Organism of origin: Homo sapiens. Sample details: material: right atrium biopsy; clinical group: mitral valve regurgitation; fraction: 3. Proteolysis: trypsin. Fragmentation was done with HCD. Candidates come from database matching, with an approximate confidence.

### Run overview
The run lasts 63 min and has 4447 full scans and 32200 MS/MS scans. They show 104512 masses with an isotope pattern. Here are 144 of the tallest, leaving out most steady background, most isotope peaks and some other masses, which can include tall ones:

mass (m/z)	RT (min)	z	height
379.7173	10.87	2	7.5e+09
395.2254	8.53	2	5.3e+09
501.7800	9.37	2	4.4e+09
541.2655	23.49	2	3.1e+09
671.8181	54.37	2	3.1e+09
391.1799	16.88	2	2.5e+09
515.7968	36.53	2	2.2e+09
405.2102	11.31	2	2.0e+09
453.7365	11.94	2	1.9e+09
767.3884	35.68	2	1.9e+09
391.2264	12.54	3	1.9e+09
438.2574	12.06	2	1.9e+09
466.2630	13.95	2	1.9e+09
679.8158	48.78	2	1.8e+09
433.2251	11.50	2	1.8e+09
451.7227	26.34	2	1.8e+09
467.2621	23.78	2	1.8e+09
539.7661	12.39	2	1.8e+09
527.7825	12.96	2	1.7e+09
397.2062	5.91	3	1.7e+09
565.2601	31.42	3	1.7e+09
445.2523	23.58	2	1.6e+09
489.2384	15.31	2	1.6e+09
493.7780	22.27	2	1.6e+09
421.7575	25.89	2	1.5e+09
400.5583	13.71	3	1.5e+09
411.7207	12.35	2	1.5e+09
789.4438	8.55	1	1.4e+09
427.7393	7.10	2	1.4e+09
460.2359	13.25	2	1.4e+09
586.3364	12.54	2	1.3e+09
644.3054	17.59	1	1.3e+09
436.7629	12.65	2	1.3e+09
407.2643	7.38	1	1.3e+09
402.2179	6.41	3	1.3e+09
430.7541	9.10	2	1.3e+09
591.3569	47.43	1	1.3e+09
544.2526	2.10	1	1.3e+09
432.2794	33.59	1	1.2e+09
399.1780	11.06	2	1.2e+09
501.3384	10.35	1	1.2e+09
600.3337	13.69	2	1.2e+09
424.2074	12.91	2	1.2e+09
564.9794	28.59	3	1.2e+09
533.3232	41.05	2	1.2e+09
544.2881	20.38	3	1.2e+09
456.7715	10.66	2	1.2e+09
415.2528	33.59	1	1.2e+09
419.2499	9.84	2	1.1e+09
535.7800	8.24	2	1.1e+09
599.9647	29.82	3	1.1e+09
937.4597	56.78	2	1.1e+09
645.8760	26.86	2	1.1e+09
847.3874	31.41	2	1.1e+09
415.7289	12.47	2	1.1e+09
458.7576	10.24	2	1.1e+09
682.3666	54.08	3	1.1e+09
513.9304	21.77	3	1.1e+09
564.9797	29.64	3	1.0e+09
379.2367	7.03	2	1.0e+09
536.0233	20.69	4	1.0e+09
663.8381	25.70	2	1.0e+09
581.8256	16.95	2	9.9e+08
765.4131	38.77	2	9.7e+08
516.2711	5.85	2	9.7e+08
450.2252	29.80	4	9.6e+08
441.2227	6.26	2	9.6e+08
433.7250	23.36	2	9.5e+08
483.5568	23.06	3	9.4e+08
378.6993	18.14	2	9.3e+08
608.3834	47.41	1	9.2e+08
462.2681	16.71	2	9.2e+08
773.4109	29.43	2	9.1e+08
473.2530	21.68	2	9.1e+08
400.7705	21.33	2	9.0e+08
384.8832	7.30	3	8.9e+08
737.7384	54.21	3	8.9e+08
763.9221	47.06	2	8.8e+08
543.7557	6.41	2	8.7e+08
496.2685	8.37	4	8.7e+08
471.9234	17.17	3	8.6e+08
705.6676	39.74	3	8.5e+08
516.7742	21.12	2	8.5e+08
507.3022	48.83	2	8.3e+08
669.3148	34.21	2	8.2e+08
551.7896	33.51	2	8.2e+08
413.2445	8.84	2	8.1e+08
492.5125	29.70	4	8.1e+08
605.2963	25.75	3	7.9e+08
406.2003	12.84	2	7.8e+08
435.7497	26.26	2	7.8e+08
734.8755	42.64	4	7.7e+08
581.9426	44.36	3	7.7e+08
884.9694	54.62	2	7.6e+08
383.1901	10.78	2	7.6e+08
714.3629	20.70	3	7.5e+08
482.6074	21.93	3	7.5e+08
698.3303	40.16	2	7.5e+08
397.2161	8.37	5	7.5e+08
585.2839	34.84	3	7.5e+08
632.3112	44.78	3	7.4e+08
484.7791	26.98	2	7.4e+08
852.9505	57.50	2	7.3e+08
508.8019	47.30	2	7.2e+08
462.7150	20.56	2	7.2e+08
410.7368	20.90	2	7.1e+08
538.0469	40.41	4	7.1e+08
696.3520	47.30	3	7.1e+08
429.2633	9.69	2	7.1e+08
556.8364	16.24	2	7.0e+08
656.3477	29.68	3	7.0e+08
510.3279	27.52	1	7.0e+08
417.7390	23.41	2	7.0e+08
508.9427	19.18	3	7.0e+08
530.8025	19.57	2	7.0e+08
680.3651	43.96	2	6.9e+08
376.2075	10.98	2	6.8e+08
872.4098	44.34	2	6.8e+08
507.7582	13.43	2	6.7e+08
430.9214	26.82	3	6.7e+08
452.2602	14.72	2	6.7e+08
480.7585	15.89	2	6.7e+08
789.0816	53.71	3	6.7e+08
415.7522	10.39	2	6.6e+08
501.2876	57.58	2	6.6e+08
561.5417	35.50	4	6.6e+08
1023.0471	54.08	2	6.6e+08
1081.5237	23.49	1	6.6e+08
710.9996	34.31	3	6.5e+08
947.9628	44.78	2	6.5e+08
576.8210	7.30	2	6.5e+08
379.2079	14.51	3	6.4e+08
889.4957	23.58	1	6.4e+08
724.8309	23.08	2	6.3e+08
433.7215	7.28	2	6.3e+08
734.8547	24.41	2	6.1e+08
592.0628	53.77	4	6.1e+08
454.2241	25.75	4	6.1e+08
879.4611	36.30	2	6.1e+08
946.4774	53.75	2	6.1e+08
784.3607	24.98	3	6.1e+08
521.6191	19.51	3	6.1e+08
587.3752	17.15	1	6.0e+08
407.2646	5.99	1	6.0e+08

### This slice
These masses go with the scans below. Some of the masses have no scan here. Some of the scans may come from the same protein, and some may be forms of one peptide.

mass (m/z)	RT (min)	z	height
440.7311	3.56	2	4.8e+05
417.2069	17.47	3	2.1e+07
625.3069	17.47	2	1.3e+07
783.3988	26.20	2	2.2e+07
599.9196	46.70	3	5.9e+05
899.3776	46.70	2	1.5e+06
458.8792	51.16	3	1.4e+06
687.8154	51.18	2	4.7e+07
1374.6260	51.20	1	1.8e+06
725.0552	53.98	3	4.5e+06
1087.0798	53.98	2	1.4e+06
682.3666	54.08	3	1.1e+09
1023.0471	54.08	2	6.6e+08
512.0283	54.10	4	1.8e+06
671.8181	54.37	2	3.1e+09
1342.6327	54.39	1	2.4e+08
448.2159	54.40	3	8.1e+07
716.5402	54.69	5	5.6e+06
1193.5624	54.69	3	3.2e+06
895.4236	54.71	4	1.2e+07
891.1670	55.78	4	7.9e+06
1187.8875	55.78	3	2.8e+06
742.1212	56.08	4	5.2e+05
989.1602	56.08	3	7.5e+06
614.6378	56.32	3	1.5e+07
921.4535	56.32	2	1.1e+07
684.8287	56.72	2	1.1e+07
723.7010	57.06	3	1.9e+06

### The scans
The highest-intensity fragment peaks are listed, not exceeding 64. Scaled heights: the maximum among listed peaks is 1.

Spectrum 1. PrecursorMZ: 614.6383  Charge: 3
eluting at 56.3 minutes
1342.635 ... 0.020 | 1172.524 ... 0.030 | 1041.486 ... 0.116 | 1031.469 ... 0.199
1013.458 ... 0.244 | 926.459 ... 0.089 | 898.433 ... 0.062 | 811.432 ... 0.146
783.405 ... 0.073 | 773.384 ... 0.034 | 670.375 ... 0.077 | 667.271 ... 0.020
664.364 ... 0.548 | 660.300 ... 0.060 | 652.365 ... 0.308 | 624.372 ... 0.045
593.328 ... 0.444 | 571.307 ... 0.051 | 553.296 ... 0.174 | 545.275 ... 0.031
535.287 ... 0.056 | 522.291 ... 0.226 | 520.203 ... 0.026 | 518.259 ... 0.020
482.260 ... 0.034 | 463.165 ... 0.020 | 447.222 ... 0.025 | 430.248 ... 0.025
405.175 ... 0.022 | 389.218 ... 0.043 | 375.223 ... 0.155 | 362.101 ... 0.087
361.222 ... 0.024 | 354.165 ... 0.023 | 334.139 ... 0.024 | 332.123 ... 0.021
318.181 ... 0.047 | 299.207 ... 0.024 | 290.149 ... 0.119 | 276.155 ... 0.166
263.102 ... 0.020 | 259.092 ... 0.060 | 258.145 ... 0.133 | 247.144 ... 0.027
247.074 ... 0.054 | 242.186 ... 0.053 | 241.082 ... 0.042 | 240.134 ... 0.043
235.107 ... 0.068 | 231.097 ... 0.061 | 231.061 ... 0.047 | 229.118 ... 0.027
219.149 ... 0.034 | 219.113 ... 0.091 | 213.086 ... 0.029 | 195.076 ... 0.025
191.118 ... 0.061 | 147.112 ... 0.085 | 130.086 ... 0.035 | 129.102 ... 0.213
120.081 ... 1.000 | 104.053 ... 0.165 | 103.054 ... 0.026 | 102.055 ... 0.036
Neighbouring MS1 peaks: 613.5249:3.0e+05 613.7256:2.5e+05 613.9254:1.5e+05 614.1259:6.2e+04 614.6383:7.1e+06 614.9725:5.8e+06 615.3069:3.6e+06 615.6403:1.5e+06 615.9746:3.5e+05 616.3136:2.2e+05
Possible sequences:
* EQ(deam)LKAVMDDFAAFVEK (prob. 98%)
Fragment annotation: 147.112 (y1), 276.155 (y2), 375.223 (y3), 522.291 (y4), 593.328 (y5), 664.364 (y6), 811.432 (y7), 926.459 (y8), 1041.486 (y9), 1172.524 (y10), 1342.635 (y12), 259.092 (b2), 571.307 (b5), 670.375 (b6), 1031.469 (b9), 129.102 (y1-H2O), 130.086 (y1-NH3), 258.145 (y2-H2O), 241.082 (b2-H2O), 354.165 (b3-H2O), 482.260 (b4-H2O), 553.296 (b5-H2O), 652.365 (b6-H2O), 783.405 (b7-H2O), 898.433 (b8-H2O), 1013.458 (b9-H2O), 102.055 (a1), 231.097 (a2), 191.118 (FA-CO internal), 219.113 (FA internal), 219.149 (FV-CO internal), 229.118 (VE internal), 231.061 (DD internal), 235.107 (DF-CO internal), 242.186 (LK internal), 247.074 (MD internal), 247.144 (FV internal), 263.102 (DF internal), 290.149 (FAA internal), 299.207 (KAV internal), 318.181 (AFV internal), 334.139 (DFA internal), 362.101 (MDD internal), 389.218 (AAFV internal), 405.175 (DFAA internal), 430.248 (KAVM internal), 447.222 (AFVE internal), 104.053 (imm M), 120.081 (imm F)

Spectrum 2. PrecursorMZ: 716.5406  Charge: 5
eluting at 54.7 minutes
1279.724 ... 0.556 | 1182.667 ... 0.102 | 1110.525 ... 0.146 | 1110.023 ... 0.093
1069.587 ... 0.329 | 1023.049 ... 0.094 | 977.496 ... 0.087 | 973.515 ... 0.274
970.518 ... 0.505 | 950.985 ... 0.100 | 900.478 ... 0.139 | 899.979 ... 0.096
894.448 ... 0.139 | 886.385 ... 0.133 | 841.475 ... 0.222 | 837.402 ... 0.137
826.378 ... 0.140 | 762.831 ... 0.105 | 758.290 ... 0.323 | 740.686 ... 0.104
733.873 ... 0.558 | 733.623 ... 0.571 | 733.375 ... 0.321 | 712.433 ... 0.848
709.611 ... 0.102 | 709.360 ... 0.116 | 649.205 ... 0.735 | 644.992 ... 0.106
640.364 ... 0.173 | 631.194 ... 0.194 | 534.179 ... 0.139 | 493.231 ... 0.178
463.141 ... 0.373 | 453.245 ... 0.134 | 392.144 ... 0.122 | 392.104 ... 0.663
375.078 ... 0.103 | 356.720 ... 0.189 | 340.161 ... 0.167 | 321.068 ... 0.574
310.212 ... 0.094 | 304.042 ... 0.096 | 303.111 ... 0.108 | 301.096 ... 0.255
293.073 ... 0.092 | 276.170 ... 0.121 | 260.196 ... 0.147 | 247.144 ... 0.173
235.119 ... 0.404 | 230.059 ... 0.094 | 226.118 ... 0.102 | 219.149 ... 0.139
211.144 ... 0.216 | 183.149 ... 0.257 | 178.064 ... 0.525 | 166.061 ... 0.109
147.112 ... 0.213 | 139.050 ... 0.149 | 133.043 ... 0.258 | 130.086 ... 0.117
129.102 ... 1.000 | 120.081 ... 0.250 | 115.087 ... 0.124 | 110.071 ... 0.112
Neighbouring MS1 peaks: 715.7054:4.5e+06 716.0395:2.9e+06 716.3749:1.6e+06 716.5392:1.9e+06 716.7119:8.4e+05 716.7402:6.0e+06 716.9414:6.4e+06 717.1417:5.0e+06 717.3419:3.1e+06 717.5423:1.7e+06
Possible sequences:
* C(cam)C(cam)AAADPHEC(cam)YAKVFDEFKPLVEEPQNLIK (prob. 99%)
Fragment annotation: 147.112 (y1), 260.196 (y2), 712.433 (y6), 356.720 (y6++), 841.475 (y7), 970.518 (y8), 1069.587 (y9), 1182.667 (y10), 1279.724 (y11), 640.364 (y11++), 899.979 (y15++), 973.515 (y16++), 1023.049 (y17++), 977.496 (y24+++), 321.068 (b2), 392.104 (b3), 463.141 (b4), 534.179 (b5), 649.205 (b6), 129.102 (y1-H2O), 130.086 (y1-NH3), 631.194 (b6-H2O), 133.043 (a1), 293.073 (a2), 183.149 (PL-CO internal), 211.144 (PL internal), 219.149 (VF-CO internal), 226.118 (PQ internal), 235.119 (PH internal), 247.144 (VF internal), 276.170 (FK internal), 303.111 (C(cam)AA internal), 310.212 (PLV internal), 340.161 (PQN internal), 392.144 (FDE internal), 453.245 (PQNL internal), 758.290 (PHEC(cam)YA internal), 110.071 (imm H), 120.081 (imm F), 900.478 (y15++ M+1)

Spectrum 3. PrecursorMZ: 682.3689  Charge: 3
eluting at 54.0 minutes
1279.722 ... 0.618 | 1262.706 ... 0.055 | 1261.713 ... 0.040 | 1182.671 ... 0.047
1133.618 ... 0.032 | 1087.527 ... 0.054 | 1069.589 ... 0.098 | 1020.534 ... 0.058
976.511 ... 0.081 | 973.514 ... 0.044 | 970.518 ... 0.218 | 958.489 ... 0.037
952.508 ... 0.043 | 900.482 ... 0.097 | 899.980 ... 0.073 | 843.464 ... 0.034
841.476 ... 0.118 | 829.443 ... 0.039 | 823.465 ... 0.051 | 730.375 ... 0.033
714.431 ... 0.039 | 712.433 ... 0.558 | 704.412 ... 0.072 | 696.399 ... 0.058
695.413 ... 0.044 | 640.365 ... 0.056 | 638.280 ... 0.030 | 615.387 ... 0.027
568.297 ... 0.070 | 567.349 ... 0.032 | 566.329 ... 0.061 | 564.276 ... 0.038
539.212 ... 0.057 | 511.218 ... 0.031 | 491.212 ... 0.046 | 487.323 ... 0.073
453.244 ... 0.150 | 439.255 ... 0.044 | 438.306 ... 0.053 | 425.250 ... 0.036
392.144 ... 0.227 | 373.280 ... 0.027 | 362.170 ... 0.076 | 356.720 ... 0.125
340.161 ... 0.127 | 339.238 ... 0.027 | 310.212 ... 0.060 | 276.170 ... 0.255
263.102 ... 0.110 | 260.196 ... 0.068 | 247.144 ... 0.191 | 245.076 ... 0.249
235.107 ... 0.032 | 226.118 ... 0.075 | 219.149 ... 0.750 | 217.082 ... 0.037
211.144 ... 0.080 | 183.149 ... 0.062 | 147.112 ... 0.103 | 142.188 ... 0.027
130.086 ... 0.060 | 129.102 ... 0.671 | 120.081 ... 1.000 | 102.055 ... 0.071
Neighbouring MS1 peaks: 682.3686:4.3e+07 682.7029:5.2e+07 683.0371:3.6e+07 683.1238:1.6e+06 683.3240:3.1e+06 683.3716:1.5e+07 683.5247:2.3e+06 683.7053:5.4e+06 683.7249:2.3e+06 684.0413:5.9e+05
Compared with scan 2, the neutral mass is about 1533.58 Da lighter. Recurring here: that scan's y7, y8, y9, y10, y11, y11++, y15++ and y16++.
Possible sequences:
* VFDEFKPLVEEPQNLIK (prob. 99%)
Fragment annotation: 147.112 (y1), 260.196 (y2), 373.280 (y3), 487.323 (y4), 712.433 (y6), 356.720 (y6++), 841.476 (y7), 970.518 (y8), 1069.589 (y9), 1182.671 (y10), 1279.722 (y11), 640.365 (y11++), 704.412 (y12++), 899.980 (y15++), 973.514 (y16++), 247.144 (b2), 362.170 (b3), 491.212 (b4), 638.280 (b5), 976.511 (b8), 129.102 (y1-H2O), 130.086 (y1-NH3), 695.413 (y6-NH3), 823.465 (y7-H2O), 952.508 (y8-H2O), 1261.713 (y11-H2O), 1262.706 (y11-NH3), 219.149 (a2), 183.149 (PL-CO internal), 211.144 (PL internal), 217.082 (DE-CO internal), 226.118 (PQ internal), 235.107 (FD-CO internal), 245.076 (DE internal), 263.102 (FD internal), 276.170 (FK internal), 310.212 (PLV internal), 339.238 (KPL internal), 340.161 (PQN internal), 392.144 (FDE internal), 438.306 (KPLV internal), 439.255 (PLVE internal), 453.244 (PQNL internal), 539.212 (FDEF internal), 566.329 (PQNLI internal), 568.297 (PLVEE internal), 102.055 (imm E), 120.081 (imm F), 900.482 (y15++ M+1)

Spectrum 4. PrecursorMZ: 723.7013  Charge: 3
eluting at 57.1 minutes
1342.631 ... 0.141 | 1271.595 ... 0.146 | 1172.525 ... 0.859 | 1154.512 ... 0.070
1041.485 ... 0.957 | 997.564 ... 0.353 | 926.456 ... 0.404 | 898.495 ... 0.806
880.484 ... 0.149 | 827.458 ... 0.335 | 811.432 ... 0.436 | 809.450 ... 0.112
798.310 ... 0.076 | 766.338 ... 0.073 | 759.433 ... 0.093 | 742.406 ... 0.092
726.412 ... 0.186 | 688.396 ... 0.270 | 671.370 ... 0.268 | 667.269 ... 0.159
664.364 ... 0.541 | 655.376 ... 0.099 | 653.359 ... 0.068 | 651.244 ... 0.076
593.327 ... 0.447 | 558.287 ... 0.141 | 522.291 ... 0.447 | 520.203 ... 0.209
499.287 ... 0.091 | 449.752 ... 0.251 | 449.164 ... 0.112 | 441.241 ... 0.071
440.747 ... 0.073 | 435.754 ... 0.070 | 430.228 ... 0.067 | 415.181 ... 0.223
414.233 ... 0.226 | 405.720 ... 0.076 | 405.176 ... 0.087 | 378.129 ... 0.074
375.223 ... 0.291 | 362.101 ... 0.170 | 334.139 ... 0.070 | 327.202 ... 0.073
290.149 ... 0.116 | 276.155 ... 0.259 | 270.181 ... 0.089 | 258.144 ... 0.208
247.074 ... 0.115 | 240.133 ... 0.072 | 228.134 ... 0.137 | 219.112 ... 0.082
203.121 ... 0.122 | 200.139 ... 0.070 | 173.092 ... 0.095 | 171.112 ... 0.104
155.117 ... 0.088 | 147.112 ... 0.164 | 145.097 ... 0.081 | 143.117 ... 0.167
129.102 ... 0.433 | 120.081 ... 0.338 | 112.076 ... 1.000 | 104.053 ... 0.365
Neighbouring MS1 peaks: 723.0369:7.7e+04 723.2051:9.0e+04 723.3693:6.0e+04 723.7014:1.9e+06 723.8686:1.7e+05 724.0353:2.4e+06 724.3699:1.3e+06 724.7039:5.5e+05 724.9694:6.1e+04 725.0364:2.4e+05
Against scan 1, this peptide measures about 327.19 Da heavier. Shared peaks include that scan's y4, y5, y6, y7, y8, y9, y10 and y12. Shifted by that mass: that scan's b5 to 898.495 (b8 here), b6 to 997.564 (b9 here).
Possible sequences:
* ATKEQLK(fo)AVMDDFAAFVEK (prob. 90%)
Fragment annotation: 147.112 (y1), 276.155 (y2), 375.223 (y3), 522.291 (y4), 593.327 (y5), 664.364 (y6), 811.432 (y7), 926.456 (y8), 1041.485 (y9), 1172.525 (y10), 1271.595 (y11), 1342.631 (y12), 173.092 (b2), 430.228 (b4), 558.287 (b5), 671.370 (b6), 827.458 (b7), 414.233 (b7++), 898.495 (b8), 449.752 (b8++), 997.564 (b9), 499.287 (b9++), 129.102 (y1-H2O), 258.144 (y2-H2O), 1154.512 (y10-H2O), 653.359 (b6-H2O), 809.450 (b7-H2O), 405.720 (b7-NH3++), 880.484 (b8-H2O), 440.747 (b8-H2O++), 441.241 (b8-NH3++), 145.097 (a2), 143.117 (AV-CO internal), 171.112 (AV internal), 200.139 (K(fo)A-CO internal), 219.112 (FA internal), 228.134 (K(fo)A internal), 247.074 (MD internal), 270.181 (LK(fo) internal), 290.149 (FAA internal), 327.202 (K(fo)AV internal), 334.139 (DFA internal), 362.101 (MDD internal), 378.129 (DDF internal), 405.176 (DFAA internal), 449.164 (DDFA internal), 104.053 (imm M), 120.081 (imm F)

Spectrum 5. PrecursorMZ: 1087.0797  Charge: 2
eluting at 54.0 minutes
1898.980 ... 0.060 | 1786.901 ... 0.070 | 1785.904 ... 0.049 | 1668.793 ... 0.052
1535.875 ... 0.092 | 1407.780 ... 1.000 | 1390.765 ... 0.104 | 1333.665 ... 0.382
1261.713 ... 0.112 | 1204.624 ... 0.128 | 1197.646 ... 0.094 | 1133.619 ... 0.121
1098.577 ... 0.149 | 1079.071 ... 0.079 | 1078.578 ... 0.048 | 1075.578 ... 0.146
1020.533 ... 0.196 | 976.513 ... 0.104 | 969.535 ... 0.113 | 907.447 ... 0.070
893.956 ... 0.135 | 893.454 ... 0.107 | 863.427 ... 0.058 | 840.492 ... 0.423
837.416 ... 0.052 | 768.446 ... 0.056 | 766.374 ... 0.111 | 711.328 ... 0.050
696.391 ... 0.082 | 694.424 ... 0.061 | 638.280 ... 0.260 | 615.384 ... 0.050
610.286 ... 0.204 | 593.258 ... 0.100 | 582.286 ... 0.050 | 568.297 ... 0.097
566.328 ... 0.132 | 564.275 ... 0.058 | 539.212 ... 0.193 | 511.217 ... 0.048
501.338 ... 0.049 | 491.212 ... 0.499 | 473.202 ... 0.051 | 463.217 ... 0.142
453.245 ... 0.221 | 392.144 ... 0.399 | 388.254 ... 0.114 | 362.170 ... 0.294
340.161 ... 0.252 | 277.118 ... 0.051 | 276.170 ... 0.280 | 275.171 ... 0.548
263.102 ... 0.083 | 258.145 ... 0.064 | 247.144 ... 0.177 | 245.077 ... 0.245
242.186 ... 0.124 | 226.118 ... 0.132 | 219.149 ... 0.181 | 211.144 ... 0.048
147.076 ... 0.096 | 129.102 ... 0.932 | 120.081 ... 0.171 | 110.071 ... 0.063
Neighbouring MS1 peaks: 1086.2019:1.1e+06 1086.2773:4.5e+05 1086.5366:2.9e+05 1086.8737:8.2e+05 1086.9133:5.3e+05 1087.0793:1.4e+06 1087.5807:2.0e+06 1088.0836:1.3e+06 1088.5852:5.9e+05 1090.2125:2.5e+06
Compared with scan 3, the neutral mass is about 128.06 Da heavier. Recurring here: scan 3's b2, b3, b4, b5 and b8. Shifted by that mass: scan 3's y1 to 275.171 (y2 here), y2 to 388.254 (y3 here), y3 to 501.338 (y4 here), y4 to 615.384 (y5 here), y6 to 840.492 (y7 here).
Possible sequences:
* VFDEFKPLVEEPQNLIKQ (prob. 99%)
Fragment annotation: 147.076 (y1), 275.171 (y2), 388.254 (y3), 501.338 (y4), 615.384 (y5), 840.492 (y7), 969.535 (y8), 1098.577 (y9), 1197.646 (y10), 1407.780 (y12), 1535.875 (y13), 768.446 (y13++), 247.144 (b2), 362.170 (b3), 491.212 (b4), 638.280 (b5), 766.374 (b6), 863.427 (b7), 976.513 (b8), 1075.578 (b9), 1204.624 (b10), 1333.665 (b11), 1785.904 (b15), 893.454 (b15++), 1898.980 (b16), 258.145 (y2-NH3), 1390.765 (y12-NH3), 473.202 (b4-H2O), 219.149 (a2), 463.217 (a4), 610.286 (a5), 211.144 (PL internal), 226.118 (PQ internal), 242.186 (IK internal), 245.077 (DE internal), 263.102 (FD internal), 276.170 (FK internal), 277.118 (EF internal), 340.161 (PQN internal), 392.144 (FDE internal), 453.245 (PQNL internal), 539.212 (FDEF internal), 566.328 (PQNLI internal), 568.297 (PLVEE internal), 694.424 (PQNLIK internal), 120.081 (imm F), 893.956 (b15++ M+1), 1786.901 (b15 M+1)

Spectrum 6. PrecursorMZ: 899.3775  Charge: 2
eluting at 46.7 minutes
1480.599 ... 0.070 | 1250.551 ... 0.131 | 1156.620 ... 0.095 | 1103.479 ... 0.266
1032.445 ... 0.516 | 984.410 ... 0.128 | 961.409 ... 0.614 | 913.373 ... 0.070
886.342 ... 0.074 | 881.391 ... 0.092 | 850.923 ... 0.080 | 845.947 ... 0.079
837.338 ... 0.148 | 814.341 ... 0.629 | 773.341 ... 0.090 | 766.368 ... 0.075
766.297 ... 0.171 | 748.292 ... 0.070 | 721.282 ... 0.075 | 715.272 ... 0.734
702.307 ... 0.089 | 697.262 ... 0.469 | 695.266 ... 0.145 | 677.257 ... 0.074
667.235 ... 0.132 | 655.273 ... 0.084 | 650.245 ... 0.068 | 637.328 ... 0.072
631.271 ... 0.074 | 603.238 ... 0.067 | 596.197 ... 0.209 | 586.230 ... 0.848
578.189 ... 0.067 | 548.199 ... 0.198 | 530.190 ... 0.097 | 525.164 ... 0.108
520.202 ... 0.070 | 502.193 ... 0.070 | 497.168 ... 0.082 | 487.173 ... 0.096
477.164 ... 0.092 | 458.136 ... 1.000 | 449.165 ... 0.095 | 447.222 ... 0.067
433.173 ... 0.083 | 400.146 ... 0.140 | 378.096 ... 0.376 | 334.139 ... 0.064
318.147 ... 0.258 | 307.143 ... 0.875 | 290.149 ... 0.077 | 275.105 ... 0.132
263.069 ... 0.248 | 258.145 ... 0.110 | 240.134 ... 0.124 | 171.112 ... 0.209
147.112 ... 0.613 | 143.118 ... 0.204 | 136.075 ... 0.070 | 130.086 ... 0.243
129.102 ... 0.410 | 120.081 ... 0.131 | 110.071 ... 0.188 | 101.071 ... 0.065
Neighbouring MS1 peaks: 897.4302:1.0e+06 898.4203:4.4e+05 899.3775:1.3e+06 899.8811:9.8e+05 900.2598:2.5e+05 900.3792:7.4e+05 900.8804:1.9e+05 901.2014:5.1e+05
Possible sequences:
* AVM(ox)DDFAAFVEKC(triox)C(cam)K (prob. 90%)
Fragment annotation: 147.112 (y1), 307.143 (y2), 458.136 (y3), 586.230 (y4), 715.272 (y5), 814.341 (y6), 961.409 (y7), 1032.445 (y8), 1103.479 (y9), 1250.551 (y10), 1480.599 (y12), 171.112 (b2), 318.147 (b3), 433.173 (b4), 548.199 (b5), 695.266 (b6), 837.338 (b8), 984.410 (b9), 129.102 (y1-H2O), 130.086 (y1-NH3), 697.262 (y5-H2O), 530.190 (b5-H2O), 631.271 (b6-CH4SO), 677.257 (b6-H2O), 702.307 (b7-CH4SO), 748.292 (b7-H2O), 773.341 (b8-CH4SO), 143.118 (a2), 290.149 (a3), 520.202 (a5), 240.134 (EK-H2O internal), 258.145 (EK internal), 263.069 (M(ox)D internal), 334.139 (DFA internal), 378.096 (M(ox)DD internal), 447.222 (AFVE internal), 449.165 (DDFA internal), 477.164 (VM(ox)DD internal), 525.164 (M(ox)DDF internal), 120.081 (imm F)

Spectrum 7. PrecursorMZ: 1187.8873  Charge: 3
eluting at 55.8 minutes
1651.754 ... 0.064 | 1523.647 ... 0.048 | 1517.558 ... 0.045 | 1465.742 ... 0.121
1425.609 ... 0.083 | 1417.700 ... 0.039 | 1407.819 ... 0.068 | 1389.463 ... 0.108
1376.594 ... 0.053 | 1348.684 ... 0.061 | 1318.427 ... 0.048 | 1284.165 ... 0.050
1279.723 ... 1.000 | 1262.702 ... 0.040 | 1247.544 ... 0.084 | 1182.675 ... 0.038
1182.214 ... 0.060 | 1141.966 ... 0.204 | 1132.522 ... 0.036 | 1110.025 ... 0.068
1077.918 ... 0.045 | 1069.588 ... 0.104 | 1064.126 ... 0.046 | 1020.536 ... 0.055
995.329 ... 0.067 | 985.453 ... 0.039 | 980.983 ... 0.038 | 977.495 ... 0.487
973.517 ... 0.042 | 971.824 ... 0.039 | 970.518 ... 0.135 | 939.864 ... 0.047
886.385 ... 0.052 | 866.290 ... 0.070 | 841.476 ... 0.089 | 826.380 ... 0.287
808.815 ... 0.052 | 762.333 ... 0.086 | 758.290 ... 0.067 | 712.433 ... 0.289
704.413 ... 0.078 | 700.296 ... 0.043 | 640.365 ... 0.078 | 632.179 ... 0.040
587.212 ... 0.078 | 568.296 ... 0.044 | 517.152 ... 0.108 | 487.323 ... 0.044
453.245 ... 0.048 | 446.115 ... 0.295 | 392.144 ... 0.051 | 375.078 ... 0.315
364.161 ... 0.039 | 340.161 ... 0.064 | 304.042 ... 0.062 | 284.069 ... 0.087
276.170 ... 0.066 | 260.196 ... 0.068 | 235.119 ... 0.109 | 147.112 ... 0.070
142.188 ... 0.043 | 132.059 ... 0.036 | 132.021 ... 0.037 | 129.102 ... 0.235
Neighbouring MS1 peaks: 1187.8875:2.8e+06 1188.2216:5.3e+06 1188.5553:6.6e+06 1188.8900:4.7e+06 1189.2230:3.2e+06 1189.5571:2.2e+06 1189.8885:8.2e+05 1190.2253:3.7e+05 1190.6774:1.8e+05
Relative to scan 2, the neutral mass is about 17.03 Da lighter. The peaks in common include scan 2's y6, y7, y8, y9, y10, y11, y11++ and y16++. Moved by the same mass: scan 2's b2 to 304.042, b3 to 375.078, b4 to 446.115, b5 to 517.152, b6 to 632.179.
Possible sequences:
* C(pyrocam)C(cam)AAADPHEC(cam)YAKVFDEFKPLVEEPQNLIK (prob. 90%)
Fragment annotation: 147.112 (y1), 260.196 (y2), 487.323 (y4), 712.433 (y6), 841.476 (y7), 970.518 (y8), 1069.588 (y9), 1182.675 (y10), 1279.723 (y11), 640.365 (y11++), 1407.819 (y12), 704.413 (y12++), 973.517 (y16++), 1284.165 (y21++), 1348.684 (y22++), 1465.742 (y24++), 304.042 (b2), 375.078 (b3), 446.115 (b4), 517.152 (b5), 632.179 (b6), 866.290 (b8), 995.329 (b9), 1318.427 (b11), 1389.463 (b12), 1517.558 (b13), 808.815 (b14++), 939.864 (b16++), 1077.918 (b18++), 1141.966 (b19++), 1425.609 (b24++), 129.102 (y1-H2O), 1262.702 (y11-NH3), 1182.214 (parent-NH3+++), 235.119 (PH internal), 276.170 (FK internal), 340.161 (PQN internal), 364.161 (PHE internal), 392.144 (FDE internal), 453.245 (PQNL internal), 568.296 (PLVEE internal), 758.290 (PHEC(cam)YA internal)

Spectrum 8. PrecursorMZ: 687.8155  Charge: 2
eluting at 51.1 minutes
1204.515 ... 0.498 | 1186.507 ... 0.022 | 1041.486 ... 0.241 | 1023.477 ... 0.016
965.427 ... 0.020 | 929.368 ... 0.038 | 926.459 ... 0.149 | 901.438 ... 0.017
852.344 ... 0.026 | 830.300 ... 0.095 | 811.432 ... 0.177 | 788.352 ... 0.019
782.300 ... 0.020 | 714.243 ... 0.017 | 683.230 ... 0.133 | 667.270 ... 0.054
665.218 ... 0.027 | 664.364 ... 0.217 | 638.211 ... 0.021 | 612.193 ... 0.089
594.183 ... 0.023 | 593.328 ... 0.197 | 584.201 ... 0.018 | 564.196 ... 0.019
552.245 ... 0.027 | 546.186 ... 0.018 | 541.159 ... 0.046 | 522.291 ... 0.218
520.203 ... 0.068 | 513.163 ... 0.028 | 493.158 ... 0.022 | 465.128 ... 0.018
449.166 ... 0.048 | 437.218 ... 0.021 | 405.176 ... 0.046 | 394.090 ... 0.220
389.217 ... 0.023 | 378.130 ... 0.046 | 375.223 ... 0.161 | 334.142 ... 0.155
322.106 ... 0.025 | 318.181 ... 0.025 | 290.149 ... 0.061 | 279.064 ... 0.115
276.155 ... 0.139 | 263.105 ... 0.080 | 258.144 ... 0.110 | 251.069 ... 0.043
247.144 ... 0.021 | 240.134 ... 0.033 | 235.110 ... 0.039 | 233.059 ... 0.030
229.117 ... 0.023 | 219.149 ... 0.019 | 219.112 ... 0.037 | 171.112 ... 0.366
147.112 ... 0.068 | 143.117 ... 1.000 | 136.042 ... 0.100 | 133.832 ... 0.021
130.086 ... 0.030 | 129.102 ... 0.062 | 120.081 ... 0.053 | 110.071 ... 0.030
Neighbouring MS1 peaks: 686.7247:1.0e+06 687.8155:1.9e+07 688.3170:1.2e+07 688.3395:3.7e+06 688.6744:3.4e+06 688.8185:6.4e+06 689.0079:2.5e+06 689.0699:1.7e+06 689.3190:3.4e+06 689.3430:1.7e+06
Against scan 1, the neutral mass is about 467.28 Da lighter. Recurring here: scan 1's y2, y3, y4, y5, y6, y7, y8 and y9. Shifted by that mass: scan 1's b9 to 564.196 (b5 here).
Possible sequences:
* AVM(diox)DDFAAFVEK (prob. 90%)
Fragment annotation: 147.112 (y1), 276.155 (y2), 375.223 (y3), 522.291 (y4), 593.328 (y5), 664.364 (y6), 811.432 (y7), 926.459 (y8), 1041.486 (y9), 1204.515 (y10), 171.112 (b2), 334.142 (b3), 449.166 (b4), 564.196 (b5), 782.300 (b7), 129.102 (y1-H2O), 130.086 (y1-NH3), 258.144 (y2-H2O), 1023.477 (y9-H2O), 1186.507 (y10-H2O), 546.186 (b5-H2O), 143.117 (a2), 219.112 (FA internal), 219.149 (FV-CO internal), 229.117 (VE internal), 235.110 (VM(diox)-CO internal), 247.144 (FV internal), 251.069 (M(diox)D-CO internal), 263.105 (VM(diox) internal), 279.064 (M(diox)D internal), 290.149 (FAA internal), 318.181 (AFV internal), 378.130 (VM(diox)D internal), 389.217 (AAFV internal), 394.090 (M(diox)DD internal), 405.176 (DFAA internal), 437.218 (FAAF internal), 493.158 (VM(diox)DD internal), 541.159 (M(diox)DDF internal), 120.081 (imm F)

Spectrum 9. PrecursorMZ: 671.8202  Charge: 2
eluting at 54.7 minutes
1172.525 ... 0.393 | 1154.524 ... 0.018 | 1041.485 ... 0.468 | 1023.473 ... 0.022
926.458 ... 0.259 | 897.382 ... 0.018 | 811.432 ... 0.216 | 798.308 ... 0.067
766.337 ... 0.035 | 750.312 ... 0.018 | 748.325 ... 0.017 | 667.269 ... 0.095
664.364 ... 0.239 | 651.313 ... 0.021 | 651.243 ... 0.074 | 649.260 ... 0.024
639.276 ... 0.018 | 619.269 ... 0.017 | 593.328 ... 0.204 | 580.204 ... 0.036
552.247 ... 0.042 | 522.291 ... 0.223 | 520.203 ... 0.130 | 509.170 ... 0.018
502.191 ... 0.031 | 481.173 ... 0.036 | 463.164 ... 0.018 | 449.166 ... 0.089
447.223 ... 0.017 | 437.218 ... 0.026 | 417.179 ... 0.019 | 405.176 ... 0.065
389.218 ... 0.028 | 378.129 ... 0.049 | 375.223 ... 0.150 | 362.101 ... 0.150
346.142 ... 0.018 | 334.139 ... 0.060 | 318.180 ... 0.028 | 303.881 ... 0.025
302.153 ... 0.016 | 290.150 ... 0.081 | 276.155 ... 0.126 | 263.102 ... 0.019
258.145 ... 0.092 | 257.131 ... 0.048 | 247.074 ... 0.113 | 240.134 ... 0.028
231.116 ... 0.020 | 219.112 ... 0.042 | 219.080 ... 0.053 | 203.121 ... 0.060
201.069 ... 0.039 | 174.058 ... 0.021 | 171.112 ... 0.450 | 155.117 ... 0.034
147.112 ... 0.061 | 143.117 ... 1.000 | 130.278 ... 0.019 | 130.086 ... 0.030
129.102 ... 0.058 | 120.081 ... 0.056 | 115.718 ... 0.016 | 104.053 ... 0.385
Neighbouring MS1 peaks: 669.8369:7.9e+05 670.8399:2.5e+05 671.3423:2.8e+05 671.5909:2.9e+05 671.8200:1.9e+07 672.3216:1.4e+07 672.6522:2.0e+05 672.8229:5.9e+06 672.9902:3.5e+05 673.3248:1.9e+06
Relative to scan 8, the neutral mass is about 31.99 Da lighter. Shared peaks include scan 8's y2, y3, y4, y5, y6, y7, y8 and y9. Moved by the same mass: scan 8's b3 to 302.153, b4 to 417.179, b7 to 750.312, y10 to 1172.525.
Possible sequences:
* AVMDDFAAFVEK (prob. 99%)
Fragment annotation: 147.112 (y1), 276.155 (y2), 375.223 (y3), 522.291 (y4), 593.328 (y5), 664.364 (y6), 811.432 (y7), 926.458 (y8), 1041.485 (y9), 1172.525 (y10), 171.112 (b2), 302.153 (b3), 417.179 (b4), 750.312 (b7), 129.102 (y1-H2O), 130.086 (y1-NH3), 258.145 (y2-H2O), 1023.473 (y9-H2O), 1154.524 (y10-H2O), 143.117 (a2), 203.121 (VM-CO internal), 219.080 (MD-CO internal), 219.112 (FA internal), 231.116 (VM internal), 247.074 (MD internal), 263.102 (DF internal), 290.150 (FAA internal), 318.180 (AFV internal), 334.139 (DFA internal), 346.142 (VMD internal), 362.101 (MDD internal), 378.129 (DDF internal), 389.218 (AAFV internal), 405.176 (DFAA internal), 437.218 (FAAF internal), 447.223 (AFVE internal), 449.166 (DDFA internal), 509.170 (MDDF internal), 104.053 (imm M), 120.081 (imm F)

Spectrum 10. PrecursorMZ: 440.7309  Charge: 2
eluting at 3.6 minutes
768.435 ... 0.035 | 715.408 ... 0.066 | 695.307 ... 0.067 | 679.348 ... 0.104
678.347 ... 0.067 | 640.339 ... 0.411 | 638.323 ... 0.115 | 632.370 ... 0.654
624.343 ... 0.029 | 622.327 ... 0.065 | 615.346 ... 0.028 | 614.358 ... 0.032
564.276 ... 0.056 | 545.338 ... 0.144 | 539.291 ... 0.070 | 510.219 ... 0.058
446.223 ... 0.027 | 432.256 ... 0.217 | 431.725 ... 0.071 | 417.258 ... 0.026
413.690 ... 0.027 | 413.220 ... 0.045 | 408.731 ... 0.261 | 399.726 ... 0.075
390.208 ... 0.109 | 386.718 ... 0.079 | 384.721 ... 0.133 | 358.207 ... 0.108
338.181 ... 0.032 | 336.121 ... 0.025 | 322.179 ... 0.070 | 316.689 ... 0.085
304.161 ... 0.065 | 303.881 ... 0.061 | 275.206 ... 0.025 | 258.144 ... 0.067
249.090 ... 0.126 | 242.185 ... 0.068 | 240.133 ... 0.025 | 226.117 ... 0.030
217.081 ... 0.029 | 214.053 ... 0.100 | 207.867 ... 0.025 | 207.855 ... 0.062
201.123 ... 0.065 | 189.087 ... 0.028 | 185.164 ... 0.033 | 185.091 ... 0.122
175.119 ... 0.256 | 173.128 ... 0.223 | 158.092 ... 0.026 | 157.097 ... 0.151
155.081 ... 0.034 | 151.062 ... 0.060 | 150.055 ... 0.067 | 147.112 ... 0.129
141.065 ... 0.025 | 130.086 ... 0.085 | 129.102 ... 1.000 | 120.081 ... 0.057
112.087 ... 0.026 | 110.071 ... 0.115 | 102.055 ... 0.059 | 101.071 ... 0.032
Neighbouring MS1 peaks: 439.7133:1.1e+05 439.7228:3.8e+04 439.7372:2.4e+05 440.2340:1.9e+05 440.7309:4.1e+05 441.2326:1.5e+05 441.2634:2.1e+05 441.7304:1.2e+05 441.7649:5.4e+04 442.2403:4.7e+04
Possible sequences:
* TM(ox)SIKER (prob. 99%)
Fragment annotation: 175.119 (y1), 304.161 (y2), 432.256 (y3), 545.338 (y4), 632.370 (y5), 316.689 (y5++), 390.208 (y6++), 249.090 (b2), 336.121 (b3), 158.092 (y1-NH3), 614.358 (y5-H2O), 615.346 (y5-NH3), 715.408 (y6-CH4SO), 358.207 (y6-CH4SO++), 185.091 (b2-CH4SO), 408.731 (parent-CH4SO++), 431.725 (parent-H2O++), 102.055 (imm E), 112.087 (imm R-NH3)

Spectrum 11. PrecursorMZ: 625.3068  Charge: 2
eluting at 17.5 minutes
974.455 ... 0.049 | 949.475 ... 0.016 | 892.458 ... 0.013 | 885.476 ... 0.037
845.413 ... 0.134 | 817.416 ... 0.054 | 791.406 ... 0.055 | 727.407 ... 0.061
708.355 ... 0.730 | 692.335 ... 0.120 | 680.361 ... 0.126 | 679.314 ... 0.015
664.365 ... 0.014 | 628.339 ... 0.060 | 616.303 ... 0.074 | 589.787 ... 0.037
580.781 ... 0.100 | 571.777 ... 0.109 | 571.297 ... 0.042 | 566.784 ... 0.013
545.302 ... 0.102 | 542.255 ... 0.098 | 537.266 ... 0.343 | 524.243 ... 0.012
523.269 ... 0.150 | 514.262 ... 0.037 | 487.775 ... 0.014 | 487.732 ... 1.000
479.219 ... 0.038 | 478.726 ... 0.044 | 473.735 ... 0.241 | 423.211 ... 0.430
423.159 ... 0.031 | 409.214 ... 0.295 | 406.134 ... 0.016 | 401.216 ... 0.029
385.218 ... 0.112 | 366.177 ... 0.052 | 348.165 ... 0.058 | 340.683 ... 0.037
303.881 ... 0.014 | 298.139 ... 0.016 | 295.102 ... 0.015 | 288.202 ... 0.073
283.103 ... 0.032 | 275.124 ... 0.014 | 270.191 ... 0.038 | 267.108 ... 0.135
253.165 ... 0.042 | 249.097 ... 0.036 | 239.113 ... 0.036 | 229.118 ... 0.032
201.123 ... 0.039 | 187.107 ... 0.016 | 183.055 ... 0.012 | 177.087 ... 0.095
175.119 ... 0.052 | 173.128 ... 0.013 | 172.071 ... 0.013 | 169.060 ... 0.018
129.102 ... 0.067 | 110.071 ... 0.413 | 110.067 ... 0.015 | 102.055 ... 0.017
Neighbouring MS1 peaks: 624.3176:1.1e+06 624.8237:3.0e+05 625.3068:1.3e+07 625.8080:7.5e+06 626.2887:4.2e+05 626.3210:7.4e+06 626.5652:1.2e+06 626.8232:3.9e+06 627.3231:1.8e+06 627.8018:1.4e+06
Possible sequences:
* LRDWHHEVSA (prob. 99%)
Fragment annotation: 177.087 (y2), 542.255 (y5), 679.314 (y6), 270.191 (b2), 385.218 (b3), 571.297 (b4), 708.355 (b5), 845.413 (b6), 423.211 (b6++), 974.455 (b7), 487.732 (b7++), 537.266 (b8++), 580.781 (b9++), 524.243 (y5-H2O), 253.165 (b2-NH3), 478.726 (b7-H2O++), 479.219 (b7-NH3++), 571.777 (b9-H2O++), 680.361 (a5), 817.416 (a6), 616.303 (parent-H2O++), 187.107 (VS internal), 201.123 (EV-CO internal), 229.118 (EV internal), 239.113 (HE-CO internal), 249.097 (HE-H2O internal), 267.108 (HE internal), 275.124 (HH internal), 348.165 (HEV-H2O internal), 366.177 (HEV internal), 102.055 (imm E), 110.071 (imm H)

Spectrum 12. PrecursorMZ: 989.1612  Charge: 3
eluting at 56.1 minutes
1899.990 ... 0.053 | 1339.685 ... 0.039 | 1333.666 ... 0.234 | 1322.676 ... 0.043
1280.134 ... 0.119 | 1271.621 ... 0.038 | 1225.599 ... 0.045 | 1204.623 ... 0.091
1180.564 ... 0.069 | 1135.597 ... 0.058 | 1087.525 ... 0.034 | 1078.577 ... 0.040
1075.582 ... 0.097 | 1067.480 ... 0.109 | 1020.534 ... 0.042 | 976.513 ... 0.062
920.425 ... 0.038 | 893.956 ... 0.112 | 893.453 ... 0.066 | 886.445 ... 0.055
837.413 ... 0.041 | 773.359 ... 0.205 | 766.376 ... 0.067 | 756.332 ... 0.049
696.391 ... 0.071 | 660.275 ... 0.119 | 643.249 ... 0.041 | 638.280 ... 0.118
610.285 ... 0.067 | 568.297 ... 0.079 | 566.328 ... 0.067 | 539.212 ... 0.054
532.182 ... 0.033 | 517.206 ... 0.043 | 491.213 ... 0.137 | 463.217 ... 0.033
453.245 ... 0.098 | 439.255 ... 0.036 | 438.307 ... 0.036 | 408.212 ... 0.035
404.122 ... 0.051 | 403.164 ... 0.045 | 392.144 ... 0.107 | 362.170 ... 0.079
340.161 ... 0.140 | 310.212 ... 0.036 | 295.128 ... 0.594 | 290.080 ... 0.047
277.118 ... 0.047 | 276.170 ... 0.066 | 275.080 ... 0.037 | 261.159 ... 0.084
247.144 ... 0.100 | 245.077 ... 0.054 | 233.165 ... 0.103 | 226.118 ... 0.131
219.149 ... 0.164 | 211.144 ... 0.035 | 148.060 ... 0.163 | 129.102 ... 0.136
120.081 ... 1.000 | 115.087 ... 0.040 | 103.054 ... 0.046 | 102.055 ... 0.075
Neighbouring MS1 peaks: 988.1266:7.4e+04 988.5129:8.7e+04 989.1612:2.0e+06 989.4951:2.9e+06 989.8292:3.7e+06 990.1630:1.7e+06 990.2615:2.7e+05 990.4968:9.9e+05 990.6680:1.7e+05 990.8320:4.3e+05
Relative to scan 5, the neutral mass is about 792.32 Da heavier. The peaks in common include scan 5's b4, b5, b6, b8, b9, b10, b11 and b15++. Moved by the same mass: that scan's y2 to 1067.480 (y8 here), y3 to 1180.564 (y9 here).
Possible sequences:
* VFDEFKPLVEEPQNLIKQNC(cam)ELFE (prob. 99%)
Fragment annotation: 148.060 (y1), 295.128 (y2), 408.212 (y3), 1067.480 (y8), 1180.564 (y9), 247.144 (b2), 362.170 (b3), 491.213 (b4), 638.280 (b5), 766.376 (b6), 976.513 (b8), 1075.582 (b9), 1204.623 (b10), 1333.666 (b11), 893.453 (b15++), 277.118 (y2-H2O), 219.149 (a2), 463.217 (a4), 610.285 (a5), 211.144 (PL internal), 226.118 (PQ internal), 233.165 (LF-CO internal), 245.077 (DE internal), 261.159 (LF internal), 275.080 (NC(cam) internal), 276.170 (FK internal), 290.080 (C(cam)E internal), 310.212 (PLV internal), 340.161 (PQN internal), 392.144 (FDE internal), 403.164 (C(cam)EL internal), 404.122 (NC(cam)E internal), 438.307 (KPLV internal), 439.255 (PLVE internal), 453.245 (PQNL internal), 517.206 (NC(cam)EL internal), 532.182 (QNC(cam)E internal), 539.212 (FDEF internal), 566.328 (PQNLI internal), 568.297 (PLVEE internal), 102.055 (imm E), 120.081 (imm F), 893.956 (b15++ M+1)

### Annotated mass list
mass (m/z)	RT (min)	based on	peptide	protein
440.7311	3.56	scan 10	TM(ox)SIKER	SVIL
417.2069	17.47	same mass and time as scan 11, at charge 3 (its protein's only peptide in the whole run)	LRDWHHEVSA	PDLIM5 (or a close relative) (rests on one peptide)
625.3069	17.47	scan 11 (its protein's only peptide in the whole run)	LRDWHHEVSA	PDLIM5 (or a close relative) (rests on one peptide)
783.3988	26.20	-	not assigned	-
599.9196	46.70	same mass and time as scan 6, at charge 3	AVM(ox)DDFAAFVEKC(triox)C(cam)K	ALB
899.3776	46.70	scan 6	AVM(ox)DDFAAFVEKC(triox)C(cam)K	ALB
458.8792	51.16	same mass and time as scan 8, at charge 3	AVM(diox)DDFAAFVEK	ALB
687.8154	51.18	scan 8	AVM(diox)DDFAAFVEK	ALB
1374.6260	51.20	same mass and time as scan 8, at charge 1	AVM(diox)DDFAAFVEK	ALB
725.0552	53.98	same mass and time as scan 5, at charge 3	VFDEFKPLVEEPQNLIKQ	ALB
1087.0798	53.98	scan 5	VFDEFKPLVEEPQNLIKQ	ALB
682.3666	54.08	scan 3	VFDEFKPLVEEPQNLIK	ALB
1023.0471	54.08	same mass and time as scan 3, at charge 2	VFDEFKPLVEEPQNLIK	ALB
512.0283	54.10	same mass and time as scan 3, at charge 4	VFDEFKPLVEEPQNLIK	ALB
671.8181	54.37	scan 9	AVMDDFAAFVEK	ALB
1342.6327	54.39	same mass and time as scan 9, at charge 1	AVMDDFAAFVEK	ALB
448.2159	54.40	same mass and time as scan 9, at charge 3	AVMDDFAAFVEK	ALB
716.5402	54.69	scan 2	C(cam)C(cam)AAADPHEC(cam)YAKVFDEFKPLVEEPQNLIK	ALB
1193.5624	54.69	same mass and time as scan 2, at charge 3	C(cam)C(cam)AAADPHEC(cam)YAKVFDEFKPLVEEPQNLIK	ALB
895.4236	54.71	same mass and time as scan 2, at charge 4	C(cam)C(cam)AAADPHEC(cam)YAKVFDEFKPLVEEPQNLIK	ALB
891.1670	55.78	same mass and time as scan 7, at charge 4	C(pyrocam)C(cam)AAADPHEC(cam)YAKVFDEFKPLVEEPQNLIK	ALB
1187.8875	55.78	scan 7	C(pyrocam)C(cam)AAADPHEC(cam)YAKVFDEFKPLVEEPQNLIK	ALB
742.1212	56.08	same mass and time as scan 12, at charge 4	VFDEFKPLVEEPQNLIKQNC(cam)ELFE	ALB
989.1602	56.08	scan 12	VFDEFKPLVEEPQNLIKQNC(cam)ELFE	ALB
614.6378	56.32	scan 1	EQ(deam)LKAVMDDFAAFVEK	ALB
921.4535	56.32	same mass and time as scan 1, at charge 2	EQ(deam)LKAVMDDFAAFVEK	ALB
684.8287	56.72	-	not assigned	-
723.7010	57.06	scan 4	ATKEQLK(fo)AVMDDFAAFVEK	ALB

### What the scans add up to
- Scans 1, 2, 3, 4, 5, 6, 7, 8, 9 and 12: 8 peptides of Albumin (ALB, P02768). These scans cover residues 384-420 and 563-584 of its 609 residues.